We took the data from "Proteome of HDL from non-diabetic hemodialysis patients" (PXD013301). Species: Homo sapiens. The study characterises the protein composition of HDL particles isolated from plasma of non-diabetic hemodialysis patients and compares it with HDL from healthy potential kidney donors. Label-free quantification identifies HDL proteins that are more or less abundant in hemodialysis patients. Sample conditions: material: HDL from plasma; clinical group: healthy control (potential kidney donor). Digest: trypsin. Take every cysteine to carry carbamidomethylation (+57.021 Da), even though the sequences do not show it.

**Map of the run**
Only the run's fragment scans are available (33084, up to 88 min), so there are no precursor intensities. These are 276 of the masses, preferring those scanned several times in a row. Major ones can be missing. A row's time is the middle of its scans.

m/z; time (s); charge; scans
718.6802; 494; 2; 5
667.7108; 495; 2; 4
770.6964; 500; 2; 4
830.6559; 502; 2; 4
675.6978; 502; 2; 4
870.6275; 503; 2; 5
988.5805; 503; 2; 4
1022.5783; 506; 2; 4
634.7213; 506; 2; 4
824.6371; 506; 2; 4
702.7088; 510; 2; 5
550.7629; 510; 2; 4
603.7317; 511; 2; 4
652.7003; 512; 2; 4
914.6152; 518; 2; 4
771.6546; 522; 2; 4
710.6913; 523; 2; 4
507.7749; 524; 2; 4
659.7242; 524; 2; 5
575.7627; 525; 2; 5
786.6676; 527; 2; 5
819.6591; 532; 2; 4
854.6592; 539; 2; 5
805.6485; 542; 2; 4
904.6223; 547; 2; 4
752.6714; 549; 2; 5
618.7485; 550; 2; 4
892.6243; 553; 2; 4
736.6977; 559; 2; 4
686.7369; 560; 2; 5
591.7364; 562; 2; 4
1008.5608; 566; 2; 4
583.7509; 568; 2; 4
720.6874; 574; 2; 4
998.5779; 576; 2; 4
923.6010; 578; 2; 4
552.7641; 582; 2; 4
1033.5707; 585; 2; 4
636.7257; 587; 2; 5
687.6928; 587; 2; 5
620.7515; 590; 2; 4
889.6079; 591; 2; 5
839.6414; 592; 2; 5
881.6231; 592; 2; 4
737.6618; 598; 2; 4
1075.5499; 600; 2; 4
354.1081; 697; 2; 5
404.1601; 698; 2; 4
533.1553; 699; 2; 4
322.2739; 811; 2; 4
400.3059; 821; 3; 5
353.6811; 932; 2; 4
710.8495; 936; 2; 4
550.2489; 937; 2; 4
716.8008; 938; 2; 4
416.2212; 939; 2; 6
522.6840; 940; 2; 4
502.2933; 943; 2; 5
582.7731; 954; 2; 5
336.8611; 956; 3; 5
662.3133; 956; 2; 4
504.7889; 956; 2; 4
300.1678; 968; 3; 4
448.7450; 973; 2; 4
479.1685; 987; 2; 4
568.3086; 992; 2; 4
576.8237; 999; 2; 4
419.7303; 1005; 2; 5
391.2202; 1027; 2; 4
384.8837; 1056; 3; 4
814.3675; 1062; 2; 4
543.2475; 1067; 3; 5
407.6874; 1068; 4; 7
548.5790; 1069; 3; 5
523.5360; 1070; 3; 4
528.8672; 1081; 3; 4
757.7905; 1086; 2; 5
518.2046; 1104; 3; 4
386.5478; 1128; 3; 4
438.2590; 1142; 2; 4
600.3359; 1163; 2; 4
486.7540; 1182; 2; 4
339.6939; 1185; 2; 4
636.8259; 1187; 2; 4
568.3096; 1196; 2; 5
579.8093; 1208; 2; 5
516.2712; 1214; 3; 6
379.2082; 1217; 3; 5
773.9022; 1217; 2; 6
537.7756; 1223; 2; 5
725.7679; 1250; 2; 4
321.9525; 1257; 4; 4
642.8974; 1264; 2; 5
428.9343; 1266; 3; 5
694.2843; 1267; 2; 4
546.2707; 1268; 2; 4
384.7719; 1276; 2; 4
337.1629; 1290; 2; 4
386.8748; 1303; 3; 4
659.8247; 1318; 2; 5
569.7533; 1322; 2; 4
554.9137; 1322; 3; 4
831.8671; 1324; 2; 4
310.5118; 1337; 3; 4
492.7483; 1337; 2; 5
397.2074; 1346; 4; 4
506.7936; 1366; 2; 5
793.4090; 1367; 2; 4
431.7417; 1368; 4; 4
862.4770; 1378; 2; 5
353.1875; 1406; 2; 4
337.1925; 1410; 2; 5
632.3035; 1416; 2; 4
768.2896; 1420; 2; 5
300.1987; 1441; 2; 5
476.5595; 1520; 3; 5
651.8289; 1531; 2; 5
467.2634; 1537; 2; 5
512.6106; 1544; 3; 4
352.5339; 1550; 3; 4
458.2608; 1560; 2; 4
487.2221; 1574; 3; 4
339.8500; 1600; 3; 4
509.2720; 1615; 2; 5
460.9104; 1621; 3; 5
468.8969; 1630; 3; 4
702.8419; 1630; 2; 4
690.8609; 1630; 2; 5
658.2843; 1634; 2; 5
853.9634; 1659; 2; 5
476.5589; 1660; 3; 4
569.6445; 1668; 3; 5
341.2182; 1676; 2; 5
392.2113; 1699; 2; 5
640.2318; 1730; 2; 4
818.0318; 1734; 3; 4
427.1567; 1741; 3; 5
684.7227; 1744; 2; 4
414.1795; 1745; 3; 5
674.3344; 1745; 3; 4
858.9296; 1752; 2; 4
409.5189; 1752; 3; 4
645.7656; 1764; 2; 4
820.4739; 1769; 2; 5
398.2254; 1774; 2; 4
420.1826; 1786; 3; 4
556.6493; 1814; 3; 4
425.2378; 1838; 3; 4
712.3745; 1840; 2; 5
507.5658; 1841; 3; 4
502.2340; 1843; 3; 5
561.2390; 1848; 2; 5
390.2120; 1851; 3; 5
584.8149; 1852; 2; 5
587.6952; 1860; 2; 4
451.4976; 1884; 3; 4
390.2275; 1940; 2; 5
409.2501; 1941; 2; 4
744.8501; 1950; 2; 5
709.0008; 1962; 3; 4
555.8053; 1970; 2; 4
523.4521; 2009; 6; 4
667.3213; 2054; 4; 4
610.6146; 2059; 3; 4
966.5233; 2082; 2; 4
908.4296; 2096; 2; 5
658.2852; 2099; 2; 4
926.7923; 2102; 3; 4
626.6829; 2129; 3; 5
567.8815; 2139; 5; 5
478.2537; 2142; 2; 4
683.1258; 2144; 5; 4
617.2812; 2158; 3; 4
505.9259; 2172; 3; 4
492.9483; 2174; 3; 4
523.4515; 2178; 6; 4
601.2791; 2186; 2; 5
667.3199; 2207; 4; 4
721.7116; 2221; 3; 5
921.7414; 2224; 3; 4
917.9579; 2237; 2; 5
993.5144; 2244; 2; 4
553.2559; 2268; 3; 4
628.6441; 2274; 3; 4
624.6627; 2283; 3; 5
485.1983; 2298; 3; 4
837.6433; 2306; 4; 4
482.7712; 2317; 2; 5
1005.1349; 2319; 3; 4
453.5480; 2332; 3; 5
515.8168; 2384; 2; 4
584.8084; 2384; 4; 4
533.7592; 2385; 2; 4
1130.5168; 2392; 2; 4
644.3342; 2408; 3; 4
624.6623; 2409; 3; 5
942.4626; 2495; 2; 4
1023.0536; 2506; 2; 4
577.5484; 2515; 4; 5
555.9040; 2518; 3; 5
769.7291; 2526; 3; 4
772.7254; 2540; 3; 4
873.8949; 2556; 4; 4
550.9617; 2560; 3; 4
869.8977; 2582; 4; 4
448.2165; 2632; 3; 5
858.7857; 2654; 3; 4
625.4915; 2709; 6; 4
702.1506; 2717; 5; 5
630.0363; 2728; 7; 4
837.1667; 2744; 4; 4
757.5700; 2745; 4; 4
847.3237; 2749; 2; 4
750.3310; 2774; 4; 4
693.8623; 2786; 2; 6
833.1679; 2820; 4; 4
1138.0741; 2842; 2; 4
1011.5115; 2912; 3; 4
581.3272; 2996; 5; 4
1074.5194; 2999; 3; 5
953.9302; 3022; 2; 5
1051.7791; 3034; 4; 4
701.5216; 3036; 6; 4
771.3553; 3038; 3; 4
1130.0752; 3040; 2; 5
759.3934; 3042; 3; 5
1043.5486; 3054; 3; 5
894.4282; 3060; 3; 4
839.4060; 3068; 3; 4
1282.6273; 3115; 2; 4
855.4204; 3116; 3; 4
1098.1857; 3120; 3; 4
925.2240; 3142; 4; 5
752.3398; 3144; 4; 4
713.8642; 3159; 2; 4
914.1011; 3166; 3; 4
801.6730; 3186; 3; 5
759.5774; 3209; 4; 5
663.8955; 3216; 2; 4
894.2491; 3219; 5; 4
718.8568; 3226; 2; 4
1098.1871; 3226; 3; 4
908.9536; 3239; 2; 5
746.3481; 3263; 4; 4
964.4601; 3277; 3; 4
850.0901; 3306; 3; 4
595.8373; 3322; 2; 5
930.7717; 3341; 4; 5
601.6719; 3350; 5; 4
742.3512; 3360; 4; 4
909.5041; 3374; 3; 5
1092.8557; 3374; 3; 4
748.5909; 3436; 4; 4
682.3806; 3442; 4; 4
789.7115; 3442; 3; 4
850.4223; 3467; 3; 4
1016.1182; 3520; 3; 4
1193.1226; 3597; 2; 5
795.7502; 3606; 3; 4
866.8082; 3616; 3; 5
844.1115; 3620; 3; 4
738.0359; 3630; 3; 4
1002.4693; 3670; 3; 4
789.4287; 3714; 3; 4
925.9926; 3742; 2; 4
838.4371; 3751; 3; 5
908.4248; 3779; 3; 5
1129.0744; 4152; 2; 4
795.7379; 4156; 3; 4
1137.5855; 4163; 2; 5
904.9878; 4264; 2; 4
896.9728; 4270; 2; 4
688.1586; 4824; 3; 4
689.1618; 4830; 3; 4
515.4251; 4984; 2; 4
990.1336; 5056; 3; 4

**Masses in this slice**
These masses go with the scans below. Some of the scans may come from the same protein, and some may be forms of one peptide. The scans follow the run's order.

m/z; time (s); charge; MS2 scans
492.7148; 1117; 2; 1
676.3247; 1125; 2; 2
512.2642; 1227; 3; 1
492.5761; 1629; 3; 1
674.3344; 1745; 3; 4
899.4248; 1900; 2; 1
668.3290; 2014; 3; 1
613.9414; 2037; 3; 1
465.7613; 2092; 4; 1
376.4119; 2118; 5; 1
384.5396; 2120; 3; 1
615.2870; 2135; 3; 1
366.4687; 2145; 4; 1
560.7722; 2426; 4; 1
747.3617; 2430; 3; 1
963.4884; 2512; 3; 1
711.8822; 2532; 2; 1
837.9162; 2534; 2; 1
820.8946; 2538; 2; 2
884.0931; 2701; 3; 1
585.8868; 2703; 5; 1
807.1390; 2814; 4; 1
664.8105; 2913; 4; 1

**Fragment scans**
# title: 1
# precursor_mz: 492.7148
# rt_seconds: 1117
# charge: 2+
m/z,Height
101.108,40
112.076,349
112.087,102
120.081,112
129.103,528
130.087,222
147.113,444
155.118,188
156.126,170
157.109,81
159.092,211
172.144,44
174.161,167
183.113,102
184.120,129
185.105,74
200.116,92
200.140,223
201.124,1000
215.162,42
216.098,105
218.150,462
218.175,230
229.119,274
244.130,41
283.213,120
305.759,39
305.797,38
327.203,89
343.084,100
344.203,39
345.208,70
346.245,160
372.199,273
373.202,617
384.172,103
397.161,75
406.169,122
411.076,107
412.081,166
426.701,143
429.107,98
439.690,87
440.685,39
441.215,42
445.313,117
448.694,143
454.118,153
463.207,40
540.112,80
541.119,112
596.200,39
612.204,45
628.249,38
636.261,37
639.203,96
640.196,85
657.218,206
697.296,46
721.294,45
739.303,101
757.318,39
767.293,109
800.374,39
Putative peptide: DLEEVKAK with an iron(III) ion in place of three protons (+52.911 Da) (unlocalised) (fairly confident, 90%)
Fragment annotation: 101.108 K immonium | 129.103 y1-H2O+ | 130.087 y1-NH3+ | 147.113 y1+ | 200.140 y2-H2O+ | 201.124 a2+ | 218.150 y2+ | 229.119 b2+ | 346.245 y3+ | 411.076 b3+ | 445.313 y4+ | 540.112 b4+

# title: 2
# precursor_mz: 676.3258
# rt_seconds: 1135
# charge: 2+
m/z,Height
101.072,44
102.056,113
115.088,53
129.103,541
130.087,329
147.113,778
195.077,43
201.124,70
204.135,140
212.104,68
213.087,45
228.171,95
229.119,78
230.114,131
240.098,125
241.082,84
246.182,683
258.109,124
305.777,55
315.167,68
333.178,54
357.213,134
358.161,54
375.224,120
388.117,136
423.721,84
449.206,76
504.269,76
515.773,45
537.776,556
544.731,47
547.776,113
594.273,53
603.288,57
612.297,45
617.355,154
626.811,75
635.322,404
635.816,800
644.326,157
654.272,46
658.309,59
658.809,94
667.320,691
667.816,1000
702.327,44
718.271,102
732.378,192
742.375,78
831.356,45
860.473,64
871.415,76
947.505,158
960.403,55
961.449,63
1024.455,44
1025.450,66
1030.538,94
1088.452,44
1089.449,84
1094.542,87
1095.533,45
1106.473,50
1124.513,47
Putative peptide: QEM(+15.99)SKDLEEVK (confident, 99%)
Fragment annotation: 101.072 a1+ | 102.056 E immonium | 129.103 y1-H2O+ | 130.087 y1-NH3+ | 147.113 y1+ | 201.124 internal-DL-CO | 228.171 y2-H2O+ | 229.119 internal-DL | 230.114 a2+ | 240.098 b2-H2O+ | 241.082 b2-NH3+ | 246.182 y2+ | 258.109 b2+ | 357.213 y3-H2O+ | 358.161 internal-DLE | 375.224 y3+ | 388.117 b3-NH3+ | 504.269 y4+ | 515.773 y9-CH4SO++ | 544.731 b9-H2O++ | 547.776 y9++ | 594.273 b10-H2O++ | 603.288 y10-H2O++ | 612.297 y10++ | 617.355 y5+ | 644.326 p-CH4SO++ | 667.320 p-H2O++ | 667.816 p-NH3++ | 718.271 b6-NH3+ | 732.378 y6+ | 831.356 b7-NH3+ | 860.473 y7+ | 947.505 y8+ | 960.403 b8-NH3+ | 1030.538 y9-CH4SO+ | 1088.452 b9-H2O+ | 1089.449 b9-NH3+ | 1094.542 y9+ | 1106.473 b9+

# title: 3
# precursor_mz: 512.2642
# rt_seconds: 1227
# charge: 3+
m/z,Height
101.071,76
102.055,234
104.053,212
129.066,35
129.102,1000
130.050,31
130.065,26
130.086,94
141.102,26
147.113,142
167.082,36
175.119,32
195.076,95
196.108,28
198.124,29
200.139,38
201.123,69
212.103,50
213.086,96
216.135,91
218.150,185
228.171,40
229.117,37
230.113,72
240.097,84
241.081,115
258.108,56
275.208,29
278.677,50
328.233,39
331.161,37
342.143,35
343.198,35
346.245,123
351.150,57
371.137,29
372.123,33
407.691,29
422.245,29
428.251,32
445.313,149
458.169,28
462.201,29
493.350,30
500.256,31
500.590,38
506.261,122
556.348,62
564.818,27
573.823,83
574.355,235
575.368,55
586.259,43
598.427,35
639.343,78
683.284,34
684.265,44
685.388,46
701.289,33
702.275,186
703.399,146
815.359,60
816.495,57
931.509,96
Relative to scan 2, this peptide measures about 183.13 Da heavier. Shared peaks include scan 2's b2+ and y1+. Shifted by that mass, divided by the ion's charge: scan 2's y9++ to 639.343 (y11++ here).
Putative peptide: QEMSKDLEEVKAK (confident, 99%)
Fragment annotation: 101.071 a1+ | 102.055 E immonium | 104.053 M immonium | 129.102 y1-H2O+ | 130.086 y1-NH3+ | 147.113 y1+ | 198.124 internal-SK-H2O | 200.139 y2-H2O+ | 201.123 y2-NH3+ | 216.135 internal-SK | 218.150 y2+ | 228.171 internal-VK | 229.117 internal-DL | 230.113 a2+ | 240.097 b2-H2O+ | 241.081 b2-NH3+ | 258.108 b2+ | 278.677 y5-H2O++ | 328.233 y3-H2O+ | 331.161 internal-SKD | 343.198 y6-H2O++ | 346.245 y3+ | 351.150 b6-H2O++ | 371.137 b3-H2O+ | 372.123 b3-NH3+ | 407.691 b7-H2O++ | 428.251 internal-EVKA | 445.313 y4+ | 458.169 b4-H2O+ | 462.201 internal-MSKD | 506.261 p-H2O+++ | 556.348 y5-H2O+ | 564.818 y10-H2O++ | 573.823 y10++ | 574.355 y5+ | 639.343 y11++ | 685.388 y6-H2O+ | 701.289 b6-H2O+ | 702.275 b6-NH3+ | 703.399 y6+ | 815.359 b7-NH3+ | 931.509 y8+

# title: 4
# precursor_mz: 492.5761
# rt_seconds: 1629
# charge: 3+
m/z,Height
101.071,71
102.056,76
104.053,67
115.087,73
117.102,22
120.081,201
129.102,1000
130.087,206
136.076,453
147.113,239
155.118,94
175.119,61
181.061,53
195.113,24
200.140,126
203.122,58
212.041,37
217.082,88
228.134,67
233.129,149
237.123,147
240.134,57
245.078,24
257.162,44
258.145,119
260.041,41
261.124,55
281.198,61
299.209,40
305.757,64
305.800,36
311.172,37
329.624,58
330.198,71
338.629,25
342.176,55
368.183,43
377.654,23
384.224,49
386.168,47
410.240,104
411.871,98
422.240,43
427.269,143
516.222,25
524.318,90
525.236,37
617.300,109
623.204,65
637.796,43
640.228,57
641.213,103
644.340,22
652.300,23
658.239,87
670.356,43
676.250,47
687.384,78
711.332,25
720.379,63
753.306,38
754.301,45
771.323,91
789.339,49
Putative peptide: AKVQPYLDDFQK, carrying an aluminium ion in place of three protons (+23.958 Da) at an undetermined site (fairly confident, 90%)
Fragment annotation: 101.071 Q immonium | 120.081 F immonium | 129.102 y1-H2O+ | 130.087 y1-NH3+ | 136.076 Y immonium | 147.113 y1+ | 200.140 b2+ | 228.134 internal-VQ | 233.129 internal-PY-CO | 257.162 y2-H2O+ | 258.145 y2-NH3+ | 261.124 internal-PY | 281.198 b3-H2O+ | 299.209 b3+ | 329.624 y5-H2O++ | 338.629 y5++ | 386.168 y6-H2O++ | 410.240 b4-NH3+ | 422.240 y3+ | 427.269 b4+ | 516.222 y8-H2O++ | 524.318 b5+ | 525.236 y8++ | 658.239 y5-H2O+ | 670.356 b6-NH3+ | 676.250 y5+ | 687.384 b6+ | 771.323 y6-H2O+ | 789.339 y6+

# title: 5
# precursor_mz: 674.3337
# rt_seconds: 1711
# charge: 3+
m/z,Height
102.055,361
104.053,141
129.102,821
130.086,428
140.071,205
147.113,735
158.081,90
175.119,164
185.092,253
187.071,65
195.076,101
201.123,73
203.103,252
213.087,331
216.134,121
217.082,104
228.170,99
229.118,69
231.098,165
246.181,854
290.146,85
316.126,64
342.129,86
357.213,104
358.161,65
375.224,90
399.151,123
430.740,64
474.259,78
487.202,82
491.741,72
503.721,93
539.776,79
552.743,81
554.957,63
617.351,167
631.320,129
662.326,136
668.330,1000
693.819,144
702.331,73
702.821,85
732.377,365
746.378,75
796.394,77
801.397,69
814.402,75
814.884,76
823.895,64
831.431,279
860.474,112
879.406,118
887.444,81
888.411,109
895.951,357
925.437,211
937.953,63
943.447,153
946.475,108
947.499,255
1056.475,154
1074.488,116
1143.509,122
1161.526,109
Against scan 2, this peptide measures about 669.34 Da heavier. Recurring here: scan 2's y1+, y2+, y3+, y5+, y6+, y7+ and y8+.
Putative peptide: ETEGLRQEMSKDLEEVK (confident, 99%)
Fragment annotation: 102.055 a1+ | 104.053 M immonium | 129.102 y1-H2O+ | 130.086 y1-NH3+ | 147.113 y1+ | 187.071 internal-EG | 201.123 internal-DL-CO | 203.103 a2+ | 213.087 b2-H2O+ | 216.134 internal-SK | 228.170 y2-H2O+ | 229.118 internal-DL | 231.098 b2+ | 246.181 y2+ | 342.129 b3-H2O+ | 357.213 y3-H2O+ | 358.161 internal-DLE | 375.224 y3+ | 399.151 b4-H2O+ | 430.740 y7++ | 474.259 y8++ | 487.202 internal-DLEE | 539.776 y9++ | 617.351 y5+ | 631.320 y16+++ | 668.330 y11++ | 693.819 b12-H2O++ | 702.821 b12++ | 732.377 y6+ | 746.378 y12++ | 796.394 b7-H2O+ | 814.402 b7+ | 814.884 b14-H2O++ | 823.895 b14++ | 831.431 y14++ | 860.474 y7+ | 879.406 b15-H2O++ | 887.444 y15-NH3++ | 888.411 b15++ | 895.951 y15++ | 925.437 b8-H2O+ | 943.447 b8+ | 946.475 y16++ | 947.499 y8+ | 1056.475 b9-H2O+ | 1074.488 b9+ | 1143.509 b10-H2O+ | 1161.526 b10+

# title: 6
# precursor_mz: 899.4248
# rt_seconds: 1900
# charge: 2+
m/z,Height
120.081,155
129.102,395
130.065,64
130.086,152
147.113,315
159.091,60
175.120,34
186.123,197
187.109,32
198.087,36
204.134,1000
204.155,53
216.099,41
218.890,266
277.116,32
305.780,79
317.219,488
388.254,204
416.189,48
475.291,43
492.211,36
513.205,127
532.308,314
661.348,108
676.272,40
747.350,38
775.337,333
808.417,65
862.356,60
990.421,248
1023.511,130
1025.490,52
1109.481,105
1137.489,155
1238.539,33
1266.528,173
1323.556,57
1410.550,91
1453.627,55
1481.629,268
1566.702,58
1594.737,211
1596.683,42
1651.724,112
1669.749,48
Putative peptide: DSGRD(-18.01)YVSQFEGSALGK (leaning, 80%); D(-18.01)SGRDYVSQFEGSALGK (doubtful, 5%)
Same sequence; the site is what is uncertain.
Fragment annotation, taking the likeliest candidate: 120.081 F immonium | 129.102 y1-H2O+ | 130.086 y1-NH3+ | 147.113 y1+ | 186.123 y2-H2O+ | 187.109 y2-NH3+ | 198.087 internal-SQ-H2O | 204.134 y2+ | 216.099 internal-SQ | 277.116 internal-FE | 317.219 y3+ | 388.254 y4+ | 416.189 b4+ | 475.291 y5+ | 492.211 internal-SQFE | 513.205 b5+ | 532.308 y6+ | 661.348 y7+ | 676.272 b6+ | 775.337 b7+ | 808.417 y8+ | 862.356 b8+ | 990.421 b9+ | 1023.511 y10+ | 1137.489 b10+ | 1238.539 a11+ | 1266.528 b11+ | 1323.556 b12+ | 1453.627 a14+ | 1481.629 b14+ | 1594.737 b15+ | 1651.724 b16+

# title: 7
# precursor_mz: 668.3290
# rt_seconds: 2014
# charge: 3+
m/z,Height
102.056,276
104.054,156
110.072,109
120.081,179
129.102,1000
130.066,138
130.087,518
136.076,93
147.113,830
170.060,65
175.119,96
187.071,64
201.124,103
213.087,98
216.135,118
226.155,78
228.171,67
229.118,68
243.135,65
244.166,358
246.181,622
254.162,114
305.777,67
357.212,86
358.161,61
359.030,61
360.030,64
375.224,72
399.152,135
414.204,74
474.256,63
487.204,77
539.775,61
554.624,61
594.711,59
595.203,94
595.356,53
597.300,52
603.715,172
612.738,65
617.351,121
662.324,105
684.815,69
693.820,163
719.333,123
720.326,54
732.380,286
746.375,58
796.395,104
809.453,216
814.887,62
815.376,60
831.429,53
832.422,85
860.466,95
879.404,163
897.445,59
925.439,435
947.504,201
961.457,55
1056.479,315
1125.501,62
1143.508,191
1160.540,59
Putative peptide: ET(-18.01)EGLRQEMSKDLEEVK (doubtful, 35%); ETE(-18.01)GLRQEMSKDLEEVK (doubtful, 30%); E(-18.01)TEGLRQEMSKDLEEVK (doubtful, 25%)
Same sequence; the site is what is uncertain.
Fragment annotation, taking the likeliest candidate: 102.056 a1+ | 104.054 M immonium | 129.102 y1-H2O+ | 130.087 y1-NH3+ | 147.113 y1+ | 187.071 internal-EG | 201.124 internal-DL-CO | 213.087 b2+ | 216.135 internal-SK | 228.171 y2-H2O+ | 229.118 internal-DL | 243.135 internal-LE | 246.181 y2+ | 357.212 y3-H2O+ | 358.161 internal-DLE | 375.224 y3+ | 399.152 b4+ | 474.256 y8++ | 487.204 internal-DLEE | 539.775 y9++ | 554.624 y14+++ | 617.351 y5+ | 662.324 p-H2O+++ | 684.815 b12-H2O++ | 693.820 b12++ | 732.380 y6+ | 746.375 y12++ | 796.395 b7+ | 814.887 b14++ | 831.429 y14++ | 860.466 y7+ | 879.404 b15++ | 897.445 a8+ | 925.439 b8+ | 947.504 y8+ | 1056.479 b9+ | 1125.501 b10-H2O+ | 1143.508 b10+

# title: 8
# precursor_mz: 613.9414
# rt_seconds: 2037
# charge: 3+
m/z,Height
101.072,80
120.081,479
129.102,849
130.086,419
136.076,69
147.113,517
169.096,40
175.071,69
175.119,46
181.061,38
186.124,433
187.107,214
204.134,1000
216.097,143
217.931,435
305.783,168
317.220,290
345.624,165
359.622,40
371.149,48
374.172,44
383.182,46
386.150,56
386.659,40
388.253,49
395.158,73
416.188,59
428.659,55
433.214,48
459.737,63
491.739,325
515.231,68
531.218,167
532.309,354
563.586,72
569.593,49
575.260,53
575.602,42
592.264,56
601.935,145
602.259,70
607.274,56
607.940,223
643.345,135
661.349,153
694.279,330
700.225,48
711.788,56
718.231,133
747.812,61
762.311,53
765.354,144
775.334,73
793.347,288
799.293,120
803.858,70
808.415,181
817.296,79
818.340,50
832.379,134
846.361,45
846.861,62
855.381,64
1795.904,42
Putative peptide: DSGRDYVSQFEGSALGK + an aluminium ion in place of three protons (+23.958 Da) (site open) (fairly confident, 90%)
Fragment annotation: 101.072 Q immonium | 120.081 F immonium | 129.102 y1-H2O+ | 130.086 y1-NH3+ | 136.076 Y immonium | 147.113 y1+ | 175.071 a2+ | 186.124 y2-H2O+ | 187.107 y2-NH3+ | 204.134 y2+ | 216.097 internal-SQ | 317.220 y3+ | 359.622 b6++ | 388.253 y4+ | 416.188 b4+ | 459.737 y9-H2O++ | 532.309 y6+ | 575.602 y16+++ | 607.940 p-H2O+++ | 643.345 y7-H2O+ | 661.349 y7+ | 700.225 b6-H2O+ | 718.231 b6+ | 762.311 b14++ | 799.293 b7-H2O+ | 808.415 y8+ | 817.296 b7+

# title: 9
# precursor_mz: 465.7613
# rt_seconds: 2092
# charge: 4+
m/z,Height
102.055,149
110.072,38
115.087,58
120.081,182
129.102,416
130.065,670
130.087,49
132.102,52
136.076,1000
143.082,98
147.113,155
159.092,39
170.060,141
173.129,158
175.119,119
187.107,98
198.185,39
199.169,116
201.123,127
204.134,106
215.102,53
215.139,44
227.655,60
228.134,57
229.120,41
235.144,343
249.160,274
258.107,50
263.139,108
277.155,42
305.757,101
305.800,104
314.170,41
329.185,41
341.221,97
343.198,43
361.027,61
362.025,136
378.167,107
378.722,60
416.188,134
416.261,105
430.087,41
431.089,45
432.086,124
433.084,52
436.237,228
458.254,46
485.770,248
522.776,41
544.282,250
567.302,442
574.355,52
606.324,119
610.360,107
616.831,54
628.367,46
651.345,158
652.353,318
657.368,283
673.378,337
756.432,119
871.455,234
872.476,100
Putative peptide: VKDLATVYVDVLKD(-18.01)SGR (leaning, 65%); VKDLATVYVDVLKDS(-18.01)GR (doubtful, 25%)
Same sequence; the site is what is uncertain.
Fragment annotation, taking the likeliest candidate: 136.076 Y immonium | 175.119 y1+ | 314.170 internal-VDV | 329.185 y6++ | 343.198 b3+ | 378.167 internal-YVD | 378.722 y7++ | 416.188 y4+ | 436.237 y8++ | 485.770 y9++ | 544.282 y5+ | 567.302 y10++ | 610.360 b6-H2O+ | 616.831 y11++ | 628.367 b6+ | 657.368 y6+ | 756.432 y7+ | 871.455 y8+

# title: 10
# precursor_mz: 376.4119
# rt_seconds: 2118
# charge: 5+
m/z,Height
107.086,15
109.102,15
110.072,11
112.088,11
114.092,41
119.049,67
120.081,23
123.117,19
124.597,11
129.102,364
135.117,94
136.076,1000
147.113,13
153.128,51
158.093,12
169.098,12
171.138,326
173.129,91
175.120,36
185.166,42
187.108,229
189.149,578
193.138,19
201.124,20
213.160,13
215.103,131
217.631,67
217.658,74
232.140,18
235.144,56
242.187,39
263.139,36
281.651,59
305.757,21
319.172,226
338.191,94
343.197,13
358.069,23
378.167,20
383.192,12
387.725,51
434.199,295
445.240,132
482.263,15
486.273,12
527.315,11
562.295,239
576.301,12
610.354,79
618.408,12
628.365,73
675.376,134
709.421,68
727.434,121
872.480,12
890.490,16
Putative peptide: VKDLATVYVDVLKDSGR (confident, 99%)
Fragment annotation: 112.088 R-NH3 immonium | 136.076 Y immonium | 158.093 y1-NH3+ | 173.129 internal-TV-CO | 175.120 y1+ | 185.166 internal-VL-CO | 187.108 internal-VD-CO | 201.124 internal-TV | 213.160 internal-VL | 215.103 internal-VD | 232.140 y2+ | 235.144 internal-VY-CO | 242.187 internal-LK | 263.139 internal-VY | 281.651 y5++ | 319.172 y3+ | 338.191 y6++ | 343.197 b3+ | 378.167 internal-YVD | 387.725 y7++ | 434.199 y4+ | 445.240 y8++ | 527.315 b5+ | 562.295 y5+ | 576.301 y10++ | 610.354 b6-H2O+ | 628.365 b6+ | 675.376 y6+ | 709.421 b7-H2O+ | 727.434 b7+ | 872.480 b8-H2O+ | 890.490 b8+

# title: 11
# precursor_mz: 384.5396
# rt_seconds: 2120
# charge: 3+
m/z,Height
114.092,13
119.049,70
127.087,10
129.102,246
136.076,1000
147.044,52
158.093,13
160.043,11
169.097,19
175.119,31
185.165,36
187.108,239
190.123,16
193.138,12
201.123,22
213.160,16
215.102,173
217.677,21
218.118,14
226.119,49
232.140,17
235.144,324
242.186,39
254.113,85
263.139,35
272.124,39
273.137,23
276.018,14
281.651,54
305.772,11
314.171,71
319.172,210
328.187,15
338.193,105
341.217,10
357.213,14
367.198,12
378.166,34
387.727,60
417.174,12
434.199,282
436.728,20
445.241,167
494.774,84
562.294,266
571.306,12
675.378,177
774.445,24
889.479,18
Against scan 10, this peptide measures about 726.43 Da lighter. Recurring here: scan 10's y3+, y4+, y5+, y5++, y6+, y6++, y7++ and y8++.
Putative peptide: YVDVLKDSGR (confident, 99%)
Fragment annotation: 136.076 Y immonium | 158.093 y1-NH3+ | 175.119 y1+ | 185.165 internal-VL-CO | 187.108 internal-VD-CO | 213.160 internal-VL | 215.102 internal-VD | 232.140 y2+ | 235.144 a2+ | 242.186 internal-LK | 263.139 b2+ | 273.137 y5-NH3++ | 281.651 y5++ | 314.171 internal-VDV | 319.172 y3+ | 328.187 internal-DVL | 338.193 y6++ | 357.213 internal-LKD | 378.166 b3+ | 387.727 y7++ | 417.174 y4-NH3+ | 434.199 y4+ | 436.728 y8-NH3++ | 445.241 y8++ | 494.774 y9++ | 562.294 y5+ | 675.378 y6+ | 774.445 y7+ | 889.479 y8+

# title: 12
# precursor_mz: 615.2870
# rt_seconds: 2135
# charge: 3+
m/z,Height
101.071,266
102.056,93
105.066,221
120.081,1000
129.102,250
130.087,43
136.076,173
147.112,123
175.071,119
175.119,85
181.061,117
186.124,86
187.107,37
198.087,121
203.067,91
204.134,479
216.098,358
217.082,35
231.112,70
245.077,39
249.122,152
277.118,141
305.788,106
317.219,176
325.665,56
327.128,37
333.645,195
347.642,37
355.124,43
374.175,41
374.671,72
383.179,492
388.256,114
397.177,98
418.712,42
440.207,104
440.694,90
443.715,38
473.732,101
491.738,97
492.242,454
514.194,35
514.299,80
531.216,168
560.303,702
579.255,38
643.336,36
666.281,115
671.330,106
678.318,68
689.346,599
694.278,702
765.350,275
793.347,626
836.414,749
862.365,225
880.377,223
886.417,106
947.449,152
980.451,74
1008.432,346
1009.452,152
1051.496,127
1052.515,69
Relative to scan 8, the neutral mass is about 4.04 Da heavier. Shared peaks include scan 8's y1+, y2+, y3+ and y4+.
Putative peptide: DSGRDYVSQFEGS(+27.99)ALGK (fairly confident, 85%)
Fragment annotation: 101.071 Q immonium | 102.056 E immonium | 120.081 F immonium | 129.102 y1-H2O+ | 130.087 y1-NH3+ | 136.076 Y immonium | 147.112 y1+ | 175.071 a2+ | 186.124 y2-H2O+ | 187.107 y2-NH3+ | 198.087 internal-SQ-H2O | 203.067 b2+ | 204.134 y2+ | 216.098 internal-SQ | 249.122 internal-FE-CO | 277.118 internal-FE | 317.219 y3+ | 347.642 b6++ | 388.256 y4+ | 397.177 b7++ | 418.712 y8++ | 440.694 b8++ | 473.732 y9-H2O++ | 514.194 b5-NH3+ | 531.216 b5+ | 560.303 y6+ | 666.281 a6+ | 671.330 y7-H2O+ | 689.346 y7+ | 694.278 b6+ | 765.350 a7+ | 793.347 b7+ | 836.414 y8+ | 862.365 b8-H2O+ | 880.377 b8+ | 947.449 y9-NH3+ | 1008.432 b9+ | 1051.496 y10+

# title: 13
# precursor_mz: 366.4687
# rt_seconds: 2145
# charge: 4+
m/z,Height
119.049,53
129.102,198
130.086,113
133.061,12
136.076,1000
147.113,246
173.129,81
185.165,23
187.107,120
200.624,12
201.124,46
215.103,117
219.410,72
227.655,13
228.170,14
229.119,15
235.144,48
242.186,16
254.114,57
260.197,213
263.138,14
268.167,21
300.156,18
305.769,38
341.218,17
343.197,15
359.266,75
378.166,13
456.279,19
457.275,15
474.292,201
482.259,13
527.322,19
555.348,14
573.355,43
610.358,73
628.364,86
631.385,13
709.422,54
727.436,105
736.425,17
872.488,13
Compared with scan 10, the neutral mass is about 415.18 Da lighter. Recurring here: that scan's b3+, b5+, b6+ and b7+. Moved by the same mass: that scan's y5+ to 147.113 (y1+ here), y6+ to 260.197 (y2+ here).
Putative peptide: VKDLATVYVDVLK (confident, 99%)
Fragment annotation: 129.102 y1-H2O+ | 130.086 y1-NH3+ | 136.076 Y immonium | 147.113 y1+ | 173.129 internal-TV-CO | 187.107 internal-VD-CO | 201.124 internal-TV | 215.103 internal-VD | 228.170 b2+ | 229.119 internal-DL | 235.144 internal-VY-CO | 242.186 y2-H2O+ | 260.197 y2+ | 263.138 internal-VY | 300.156 internal-DLA | 343.197 b3+ | 359.266 y3+ | 378.166 internal-YVD | 456.279 b4+ | 474.292 y4+ | 527.322 b5+ | 555.348 y5-H2O+ | 573.355 y5+ | 610.358 b6-H2O+ | 628.364 b6+ | 709.422 b7-H2O+ | 727.436 b7+ | 736.425 y6+ | 872.488 b8-H2O+

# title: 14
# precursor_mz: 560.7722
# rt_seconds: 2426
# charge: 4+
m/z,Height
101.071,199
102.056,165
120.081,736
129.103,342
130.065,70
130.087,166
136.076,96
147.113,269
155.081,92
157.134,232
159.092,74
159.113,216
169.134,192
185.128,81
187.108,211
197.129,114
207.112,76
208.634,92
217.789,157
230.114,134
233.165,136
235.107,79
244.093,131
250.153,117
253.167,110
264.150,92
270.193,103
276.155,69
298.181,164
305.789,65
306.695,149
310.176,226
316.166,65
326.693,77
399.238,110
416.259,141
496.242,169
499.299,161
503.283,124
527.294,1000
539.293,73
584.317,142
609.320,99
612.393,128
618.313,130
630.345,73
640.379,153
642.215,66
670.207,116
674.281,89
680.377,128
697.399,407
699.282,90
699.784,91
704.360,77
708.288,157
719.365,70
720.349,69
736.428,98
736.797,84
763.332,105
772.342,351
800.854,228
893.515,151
Putative peptide: LREQLGPVTQEFWDNLEK with a calcium ion in place of two protons (+37.947 Da); the site is not settled (fairly confident, 90%)
Fragment annotation: 101.071 Q immonium | 102.056 E immonium | 120.081 F immonium | 129.103 y1-H2O+ | 130.087 y1-NH3+ | 147.113 y1+ | 155.081 internal-GP | 159.092 W immonium | 169.134 internal-PV-CO | 197.129 internal-PV | 230.114 internal-TQ | 253.167 b2-NH3+ | 264.150 b4++ | 270.193 b2+ | 276.155 y2+ | 399.238 b3+ | 499.299 a4+ | 503.283 y4+ | 527.294 b4+ | 618.313 y5+ | 640.379 b5+ | 674.281 y10++ | 680.377 b6-NH3+ | 697.399 b6+ | 763.332 y12-H2O++ | 772.342 y12++ | 800.854 y13++ | 893.515 b8+

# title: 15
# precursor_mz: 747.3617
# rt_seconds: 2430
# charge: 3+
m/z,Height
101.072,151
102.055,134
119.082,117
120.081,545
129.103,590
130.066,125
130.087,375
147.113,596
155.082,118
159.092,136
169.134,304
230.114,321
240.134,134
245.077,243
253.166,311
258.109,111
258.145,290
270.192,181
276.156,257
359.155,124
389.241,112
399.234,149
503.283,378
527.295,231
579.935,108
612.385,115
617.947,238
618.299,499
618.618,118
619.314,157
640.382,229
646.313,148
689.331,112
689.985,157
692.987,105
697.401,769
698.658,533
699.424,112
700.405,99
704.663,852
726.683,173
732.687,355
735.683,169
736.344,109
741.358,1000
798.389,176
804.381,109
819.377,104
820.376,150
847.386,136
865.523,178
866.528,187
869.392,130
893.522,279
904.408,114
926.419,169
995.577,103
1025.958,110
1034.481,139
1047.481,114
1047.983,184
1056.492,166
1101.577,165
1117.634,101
The same neutral mass as scan 14, in a different charge state and at about the same time. Shared peaks include scan 14's b4+, b5+, b6+, b8+, y1+, y2+, y4+ and y5+.
Putative peptide: LREQLGPVTQEFWDNLEK and a calcium ion in place of two protons (+37.947 Da), position not fixed by the fragments (fairly confident, 90%)
Fragment annotation: 101.072 Q immonium | 102.055 E immonium | 120.081 F immonium | 129.103 y1-H2O+ | 130.066 y2-NH3++ | 130.087 y1-NH3+ | 147.113 y1+ | 155.082 internal-GP | 159.092 W immonium | 230.114 internal-TQ | 253.166 b2-NH3+ | 258.109 internal-EQ | 258.145 y2-H2O+ | 270.192 b2+ | 276.156 y2+ | 389.241 y3+ | 399.234 b3+ | 503.283 y4+ | 527.295 b4+ | 612.385 a5+ | 618.299 y5+ | 640.382 b5+ | 697.401 b6+ | 741.358 p-H2O+++ | 804.381 y6+ | 865.523 a8+ | 866.528 a8+ isotope | 869.392 b14++ | 893.522 b8+ | 926.419 b15++ | 1047.481 b17++ | 1047.983 b17++ isotope

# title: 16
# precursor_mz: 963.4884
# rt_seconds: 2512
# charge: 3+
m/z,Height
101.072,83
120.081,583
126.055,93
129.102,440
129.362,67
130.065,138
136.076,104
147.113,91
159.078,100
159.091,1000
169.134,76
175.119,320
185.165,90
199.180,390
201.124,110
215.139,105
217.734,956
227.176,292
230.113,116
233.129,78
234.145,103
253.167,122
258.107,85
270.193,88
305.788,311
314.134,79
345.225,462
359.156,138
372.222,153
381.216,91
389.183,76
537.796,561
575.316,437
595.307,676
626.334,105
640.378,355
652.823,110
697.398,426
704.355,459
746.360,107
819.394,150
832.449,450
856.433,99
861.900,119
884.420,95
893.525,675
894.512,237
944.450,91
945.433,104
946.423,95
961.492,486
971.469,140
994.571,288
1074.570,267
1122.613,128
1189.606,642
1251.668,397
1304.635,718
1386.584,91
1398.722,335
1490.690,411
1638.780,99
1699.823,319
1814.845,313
Relative to scan 15, this peptide measures about 648.38 Da heavier. The peaks in common include scan 15's b2+, b5+, b6+ and b8+.
Putative peptide: LREQLGPVTQEFWDN(+0.98)LEKETEGLR (confident, 99%)
Fragment annotation: 101.072 Q immonium | 120.081 F immonium | 159.091 W immonium | 175.119 y1+ | 201.124 internal-VT | 230.113 internal-TQ | 253.167 b2-NH3+ | 258.107 internal-EQ | 270.193 b2+ | 345.225 y3+ | 359.156 internal-TQE | 537.796 y9++ | 575.316 y5+ | 595.307 y10++ | 626.334 b11++ | 640.378 b5+ | 652.823 y11++ | 697.398 b6+ | 704.355 y6+ | 819.394 y13++ | 832.449 y7+ | 893.525 b8+ | 961.492 y8+ | 994.571 b9+ | 1074.570 y9+ | 1122.613 b10+ | 1189.606 y10+ | 1251.668 b11+ | 1304.635 y11+ | 1398.722 b12+ | 1490.690 y12+ | 1699.823 b14+ | 1814.845 b15+

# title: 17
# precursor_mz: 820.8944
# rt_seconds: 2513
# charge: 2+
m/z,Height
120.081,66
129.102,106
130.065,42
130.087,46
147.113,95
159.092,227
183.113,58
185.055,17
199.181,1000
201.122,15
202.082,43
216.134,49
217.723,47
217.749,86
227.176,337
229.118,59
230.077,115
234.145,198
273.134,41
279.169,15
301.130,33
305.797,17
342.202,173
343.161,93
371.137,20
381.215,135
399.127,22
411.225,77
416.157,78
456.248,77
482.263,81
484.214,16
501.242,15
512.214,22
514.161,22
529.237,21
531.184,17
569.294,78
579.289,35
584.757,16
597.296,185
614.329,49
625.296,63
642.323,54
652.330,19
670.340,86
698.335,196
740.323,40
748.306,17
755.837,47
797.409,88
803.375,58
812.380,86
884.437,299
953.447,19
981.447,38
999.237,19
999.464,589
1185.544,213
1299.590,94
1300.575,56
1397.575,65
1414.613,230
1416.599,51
Putative peptide: LLDNWDSVT(+27.99)STFSK (doubtful, 35%); LLDNWDSVTS(+27.99)TFSK (doubtful, 30%); LLDNWDS(+27.99)VTSTFSK (doubtful, 20%)
Same sequence; the site is what is uncertain.
Fragment annotation, taking the likeliest candidate: 120.081 F immonium | 129.102 y1-H2O+ | 130.087 y1-NH3+ | 147.113 y1+ | 159.092 W immonium | 199.181 a2+ | 201.122 internal-LD-CO | 202.082 internal-DN-CO | 216.134 y2-H2O+ | 227.176 b2+ | 229.118 internal-LD | 230.077 internal-DN | 234.145 y2+ | 273.134 internal-NW-CO | 301.130 internal-NW | 342.202 b3+ | 343.161 internal-LDN | 381.215 y3+ | 416.157 internal-DNW | 456.248 b4+ | 482.263 y4+ | 529.237 internal-LDNW | 531.184 internal-DNWD | 569.294 y5+ | 584.757 y10-NH3++ | 614.329 a5+ | 625.296 b5-NH3+ | 642.323 b5+ | 698.335 y6+ | 740.323 b6-NH3+ | 755.837 y13-NH3++ | 797.409 y7+ | 812.380 p-NH3++ | 884.437 y8+ | 981.447 y9-H2O+ | 999.464 y9+ | 1185.544 y10+ | 1299.590 y11+ | 1397.575 y12-NH3+ | 1414.613 y12+

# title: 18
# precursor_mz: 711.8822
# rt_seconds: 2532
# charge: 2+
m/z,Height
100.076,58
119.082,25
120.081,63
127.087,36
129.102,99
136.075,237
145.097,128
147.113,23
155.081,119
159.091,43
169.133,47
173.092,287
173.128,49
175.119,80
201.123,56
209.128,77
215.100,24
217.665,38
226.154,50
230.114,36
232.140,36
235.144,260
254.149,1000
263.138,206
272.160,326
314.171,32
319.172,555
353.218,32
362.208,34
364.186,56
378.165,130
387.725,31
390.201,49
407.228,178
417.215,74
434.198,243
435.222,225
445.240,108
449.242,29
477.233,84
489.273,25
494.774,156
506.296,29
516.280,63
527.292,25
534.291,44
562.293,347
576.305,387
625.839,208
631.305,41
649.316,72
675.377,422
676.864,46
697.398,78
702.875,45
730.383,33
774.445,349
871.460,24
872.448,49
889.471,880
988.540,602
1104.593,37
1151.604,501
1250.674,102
Relative to scan 11, this peptide measures about 271.15 Da heavier. Shared peaks include scan 11's y4+, y5+, y6+, y7+, y7++, y8+, y8++ and y9++. Moved by the same mass: that scan's b2+ to 534.291 (b5+ here), b3+ to 649.316 (b6+ here).
Putative peptide: ATVYVDVLKDSGR (confident, 99%)
Fragment annotation: 136.075 Y immonium | 145.097 a2+ | 155.081 b2-H2O+ | 173.092 b2+ | 173.128 internal-TV-CO | 175.119 y1+ | 201.123 internal-TV | 215.100 internal-VD | 232.140 y2+ | 235.144 internal-VY-CO | 254.149 b3-H2O+ | 263.138 internal-VY | 272.160 b3+ | 314.171 internal-VDV | 319.172 y3+ | 362.208 internal-VYV | 364.186 internal-TVY | 378.165 internal-YVD | 387.725 y7++ | 407.228 a4+ | 417.215 b4-H2O+ | 434.198 y4+ | 435.222 b4+ | 445.240 y8++ | 477.233 internal-VYVD | 494.774 y9++ | 506.296 a5+ | 516.280 b5-H2O+ | 534.291 b5+ | 562.293 y5+ | 576.305 y10++ | 625.839 y11++ | 631.305 b6-H2O+ | 649.316 b6+ | 675.377 y6+ | 702.875 p-H2O++ | 774.445 y7+ | 871.460 y8-H2O+ | 872.448 y8-NH3+ | 889.471 y8+ | 988.540 y9+ | 1104.593 b10+ | 1151.604 y10+ | 1250.674 y11+

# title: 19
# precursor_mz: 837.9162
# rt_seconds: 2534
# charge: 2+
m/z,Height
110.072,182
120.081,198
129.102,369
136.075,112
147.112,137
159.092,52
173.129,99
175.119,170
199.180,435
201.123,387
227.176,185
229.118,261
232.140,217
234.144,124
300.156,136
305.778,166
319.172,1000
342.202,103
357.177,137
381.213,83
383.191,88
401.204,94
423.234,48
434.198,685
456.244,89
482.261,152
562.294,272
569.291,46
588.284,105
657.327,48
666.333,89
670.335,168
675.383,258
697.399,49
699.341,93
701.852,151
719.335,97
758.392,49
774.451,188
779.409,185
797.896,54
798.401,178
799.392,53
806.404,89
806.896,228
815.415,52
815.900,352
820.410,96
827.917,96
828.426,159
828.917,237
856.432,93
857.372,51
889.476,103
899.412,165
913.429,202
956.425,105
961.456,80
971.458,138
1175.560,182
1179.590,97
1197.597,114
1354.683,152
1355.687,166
Compared with scan 10, the neutral mass is about 203.21 Da lighter. Recurring here: scan 10's y1+, y2+, y3+, y4+, y5+ and y6+.
Putative peptide: DLATVYVDVLKDSGR and an aluminium ion in place of three protons (+23.958 Da), position not fixed by the fragments (fairly confident, 90%)
Fragment annotation: 136.075 Y immonium | 175.119 y1+ | 201.123 a2+ | 229.118 b2+ | 232.140 y2+ | 300.156 b3+ | 319.172 y3+ | 383.191 b4-H2O+ | 401.204 b4+ | 434.198 y4+ | 482.261 b5-H2O+ | 562.294 y5+ | 588.284 y10++ | 675.383 y6+ | 774.451 y7+ | 828.917 p-H2O++ | 913.429 y8+ | 1175.560 y10+

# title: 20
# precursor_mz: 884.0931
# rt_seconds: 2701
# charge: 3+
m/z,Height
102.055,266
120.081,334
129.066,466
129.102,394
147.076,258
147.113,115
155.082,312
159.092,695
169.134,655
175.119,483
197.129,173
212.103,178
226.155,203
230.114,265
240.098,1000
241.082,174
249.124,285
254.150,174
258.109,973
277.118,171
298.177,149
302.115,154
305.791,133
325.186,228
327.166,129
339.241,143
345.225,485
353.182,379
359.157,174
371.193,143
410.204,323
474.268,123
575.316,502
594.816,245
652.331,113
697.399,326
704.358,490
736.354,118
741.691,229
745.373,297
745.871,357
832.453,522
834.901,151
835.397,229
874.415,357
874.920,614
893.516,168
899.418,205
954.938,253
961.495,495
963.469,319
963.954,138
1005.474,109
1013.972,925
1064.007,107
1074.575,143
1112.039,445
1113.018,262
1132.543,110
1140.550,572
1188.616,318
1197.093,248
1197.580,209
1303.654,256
Against scan 16, the neutral mass is about 238.19 Da lighter. Shared peaks include that scan's y1+, y3+, y5+, y6+, y7+, y8+ and y9+.
Putative peptide: EQLGPVTQEFW(+31.99)DNLEKETEGLR (leaning, 75%)
Fragment annotation: 102.055 a1+ | 120.081 F immonium | 155.082 internal-GP | 159.092 W immonium | 169.134 internal-PV-CO | 175.119 y1+ | 197.129 internal-PV | 230.114 a2+ | 240.098 b2-H2O+ | 241.082 b2-NH3+ | 249.124 internal-EF-CO | 254.150 internal-GPV | 258.109 b2+ | 277.118 internal-EF | 298.177 internal-PVT | 345.225 y3+ | 353.182 b3-H2O+ | 359.157 internal-TQE | 371.193 b3+ | 410.204 b4-H2O+ | 474.268 y4+ | 575.316 y5+ | 594.816 y10++ | 652.331 y11++ | 704.358 y6+ | 832.453 y7+ | 834.901 y13++ | 835.397 y13++ isotope | 899.418 y14++ | 954.938 y15-NH3++ | 961.495 y8+ | 1013.972 y16++ | 1074.575 y9+ | 1112.039 y18++ | 1140.550 y19++ | 1188.616 y10+ | 1197.093 y20++ | 1303.654 y11+

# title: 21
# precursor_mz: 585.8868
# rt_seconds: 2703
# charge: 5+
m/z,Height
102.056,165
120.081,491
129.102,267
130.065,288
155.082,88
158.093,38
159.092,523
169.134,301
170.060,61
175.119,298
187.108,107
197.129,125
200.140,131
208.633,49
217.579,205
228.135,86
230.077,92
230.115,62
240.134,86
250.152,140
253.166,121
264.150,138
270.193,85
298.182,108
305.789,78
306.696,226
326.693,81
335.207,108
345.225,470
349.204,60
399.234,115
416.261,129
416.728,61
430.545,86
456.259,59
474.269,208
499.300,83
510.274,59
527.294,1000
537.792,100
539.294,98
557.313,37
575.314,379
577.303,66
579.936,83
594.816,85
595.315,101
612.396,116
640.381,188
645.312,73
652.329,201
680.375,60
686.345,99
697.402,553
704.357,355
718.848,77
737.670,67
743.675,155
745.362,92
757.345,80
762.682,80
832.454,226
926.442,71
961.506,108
Relative to scan 15, the neutral mass is about 685.33 Da heavier. The peaks in common include that scan's b2+, b3+, b4+, b5+ and b6+. Moved by the same mass: that scan's y1+ to 832.454 (y7+ here), y2+ to 961.506 (y8+ here).
Putative peptide: LREQLGPVTQEFWDNLEKETEGLR with a calcium ion in place of two protons (+37.947 Da); the site is not settled (fairly confident, 90%)
Fragment annotation: 102.056 E immonium | 120.081 F immonium | 155.082 internal-GP | 158.093 y1-NH3+ | 159.092 W immonium | 169.134 internal-PV-CO | 175.119 y1+ | 197.129 internal-PV | 200.140 internal-NL-CO | 228.135 internal-NL | 230.077 internal-DN | 230.115 internal-TQ | 253.166 b2-NH3+ | 264.150 b4++ | 270.193 b2+ | 345.225 y3+ | 349.204 b6++ | 399.234 b3+ | 416.728 y7++ | 456.259 y4-H2O+ | 474.269 y4+ | 499.300 a4+ | 510.274 b4-NH3+ | 527.294 b4+ | 537.792 y9++ | 557.313 y5-H2O+ | 575.314 y5+ | 594.816 y10++ | 595.315 y10++ isotope | 640.381 b5+ | 645.312 b11++ | 652.329 y11++ | 680.375 b6-NH3+ | 686.345 y6-H2O+ | 697.402 b6+ | 704.357 y6+ | 718.848 b12++ | 743.675 y18+++ | 745.362 y12++ | 762.682 y19+++ | 832.454 y7+ | 961.506 y8+

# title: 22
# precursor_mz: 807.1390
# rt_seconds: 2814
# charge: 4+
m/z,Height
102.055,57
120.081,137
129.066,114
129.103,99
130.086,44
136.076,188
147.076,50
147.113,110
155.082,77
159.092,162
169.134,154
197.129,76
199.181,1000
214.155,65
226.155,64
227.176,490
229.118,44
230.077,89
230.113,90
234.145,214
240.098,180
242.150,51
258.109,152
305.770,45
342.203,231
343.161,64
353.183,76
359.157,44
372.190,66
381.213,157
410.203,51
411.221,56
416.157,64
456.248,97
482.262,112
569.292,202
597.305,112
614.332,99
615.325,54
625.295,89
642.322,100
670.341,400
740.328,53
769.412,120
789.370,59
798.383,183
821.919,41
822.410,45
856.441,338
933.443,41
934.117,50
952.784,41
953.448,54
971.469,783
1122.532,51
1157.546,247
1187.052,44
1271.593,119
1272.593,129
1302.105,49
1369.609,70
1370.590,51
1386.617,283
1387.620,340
Putative peptide: EQLGPVTQEFW(+3.99)DNLEKETEGLRQEMSK (doubtful, 30%)
Fragment annotation: 102.055 a1+ | 120.081 F immonium | 129.103 y1-H2O+ | 130.086 y1-NH3+ | 147.113 y1+ | 159.092 W immonium | 230.113 a2+ | 234.145 y2+ | 240.098 b2-H2O+ | 258.109 b2+ | 353.183 b3-H2O+ | 410.203 b4-H2O+ | 933.443 y23+++ | 1122.532 y18++ | 1187.052 y19++

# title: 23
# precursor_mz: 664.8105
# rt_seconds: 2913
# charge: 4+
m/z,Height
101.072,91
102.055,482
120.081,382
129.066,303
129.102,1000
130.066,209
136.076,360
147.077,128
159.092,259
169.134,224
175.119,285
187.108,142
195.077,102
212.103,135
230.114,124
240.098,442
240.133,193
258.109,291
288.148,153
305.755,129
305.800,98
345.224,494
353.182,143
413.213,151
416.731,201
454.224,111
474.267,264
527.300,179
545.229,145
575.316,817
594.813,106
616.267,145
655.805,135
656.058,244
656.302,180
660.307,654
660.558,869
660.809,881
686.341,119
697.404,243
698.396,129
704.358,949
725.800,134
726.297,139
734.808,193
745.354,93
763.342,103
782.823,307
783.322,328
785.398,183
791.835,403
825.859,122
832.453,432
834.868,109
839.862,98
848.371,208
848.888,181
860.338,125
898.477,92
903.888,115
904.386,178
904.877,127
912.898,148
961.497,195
Putative peptide: EQLGPVTQEFWDNLEKETEGLR plus a calcium ion in place of two protons (+37.947 Da), site not determined (tentative, 40%)
Fragment annotation: 101.072 Q immonium | 102.055 a1+ | 120.081 F immonium | 159.092 W immonium | 175.119 y1+ | 230.114 a2+ | 240.098 b2-H2O+ | 258.109 b2+ | 345.224 y3+ | 353.182 b3-H2O+ | 416.731 y7++ | 474.267 y4+ | 575.316 y5+ | 594.813 y10++ | 660.307 p-H2O++++ | 660.558 p-NH3++++ | 660.809 p-NH3++++ isotope | 686.341 y6-H2O+ | 704.358 y6+ | 832.453 y7+ | 961.497 y8+

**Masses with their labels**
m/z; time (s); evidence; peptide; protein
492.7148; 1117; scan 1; DLEEVKAK with an iron(III) ion in place of three protons (+52.911 Da) (unlocalised); APOA1
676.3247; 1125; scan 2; QEM(+15.99)SKDLEEVK; APOA1
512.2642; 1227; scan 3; QEMSKDLEEVKAK; APOA1
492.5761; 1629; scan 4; AKVQPYLDDFQK with an aluminium ion in place of three protons (+23.958 Da); the site is not settled; APOA1
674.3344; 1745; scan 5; ETEGLRQEMSKDLEEVK; APOA1
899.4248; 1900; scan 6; DSGRD(-18.01)YVSQFEGSALGK (site uncertain); APOA1
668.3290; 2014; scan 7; ET(-18.01)EGLRQEMSKDLEEVK (site uncertain); APOA1
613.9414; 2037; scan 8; DSGRDYVSQFEGSALGK plus an aluminium ion in place of three protons (+23.958 Da), site not determined; APOA1
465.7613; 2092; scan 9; VKDLATVYVDVLKD(-18.01)SGR (site uncertain); APOA1
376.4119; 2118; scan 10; VKDLATVYVDVLKDSGR; APOA1
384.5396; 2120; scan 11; YVDVLKDSGR; APOA1
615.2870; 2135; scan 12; DSGRDYVSQFEGS(+27.99)ALGK; APOA1
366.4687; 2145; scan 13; VKDLATVYVDVLK; APOA1
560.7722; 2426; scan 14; LREQLGPVTQEFWDNLEK and a calcium ion in place of two protons (+37.947 Da), position not fixed by the fragments; APOA1
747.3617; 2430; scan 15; LREQLGPVTQEFWDNLEK with a calcium ion in place of two protons (+37.947 Da); the site is not settled; APOA1
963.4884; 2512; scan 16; LREQLGPVTQEFWDN(+0.98)LEKETEGLR; APOA1
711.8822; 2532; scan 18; ATVYVDVLKDSGR; APOA1
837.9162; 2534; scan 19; DLATVYVDVLKDSGR, carrying an aluminium ion in place of three protons (+23.958 Da) at an undetermined site; APOA1
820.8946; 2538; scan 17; LLDNWDSVT(+27.99)STFSK (site uncertain); APOA1
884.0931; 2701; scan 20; EQLGPVTQEFW(+31.99)DNLEKETEGLR (uncertain); APOA1, if the peptide is right
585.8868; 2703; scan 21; LREQLGPVTQEFWDNLEKETEGLR and a calcium ion in place of two protons (+37.947 Da), position not fixed by the fragments; APOA1
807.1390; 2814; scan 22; EQLGPVTQEFW(+3.99)DNLEKETEGLRQEMSK (only a guess); APOA1, if the peptide is right
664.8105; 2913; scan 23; EQLGPVTQEFWDNLEKETEGLR plus a calcium ion in place of two protons (+37.947 Da), site not determined (only a guess); APOA1, if the peptide is right

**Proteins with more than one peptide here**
- Scans 1, 2, 3, 4, 5, 6, 7, 8, 9, 10, 11, 12, 13, 14, 15, 16, 17, 18, 19 and 21: 14 peptides of Apolipoprotein A-I (APOA1, P02647). These scans cover residues 35-64 and 70-130 of its 267 residues. Scans 20, 22 and 23 may belong here too.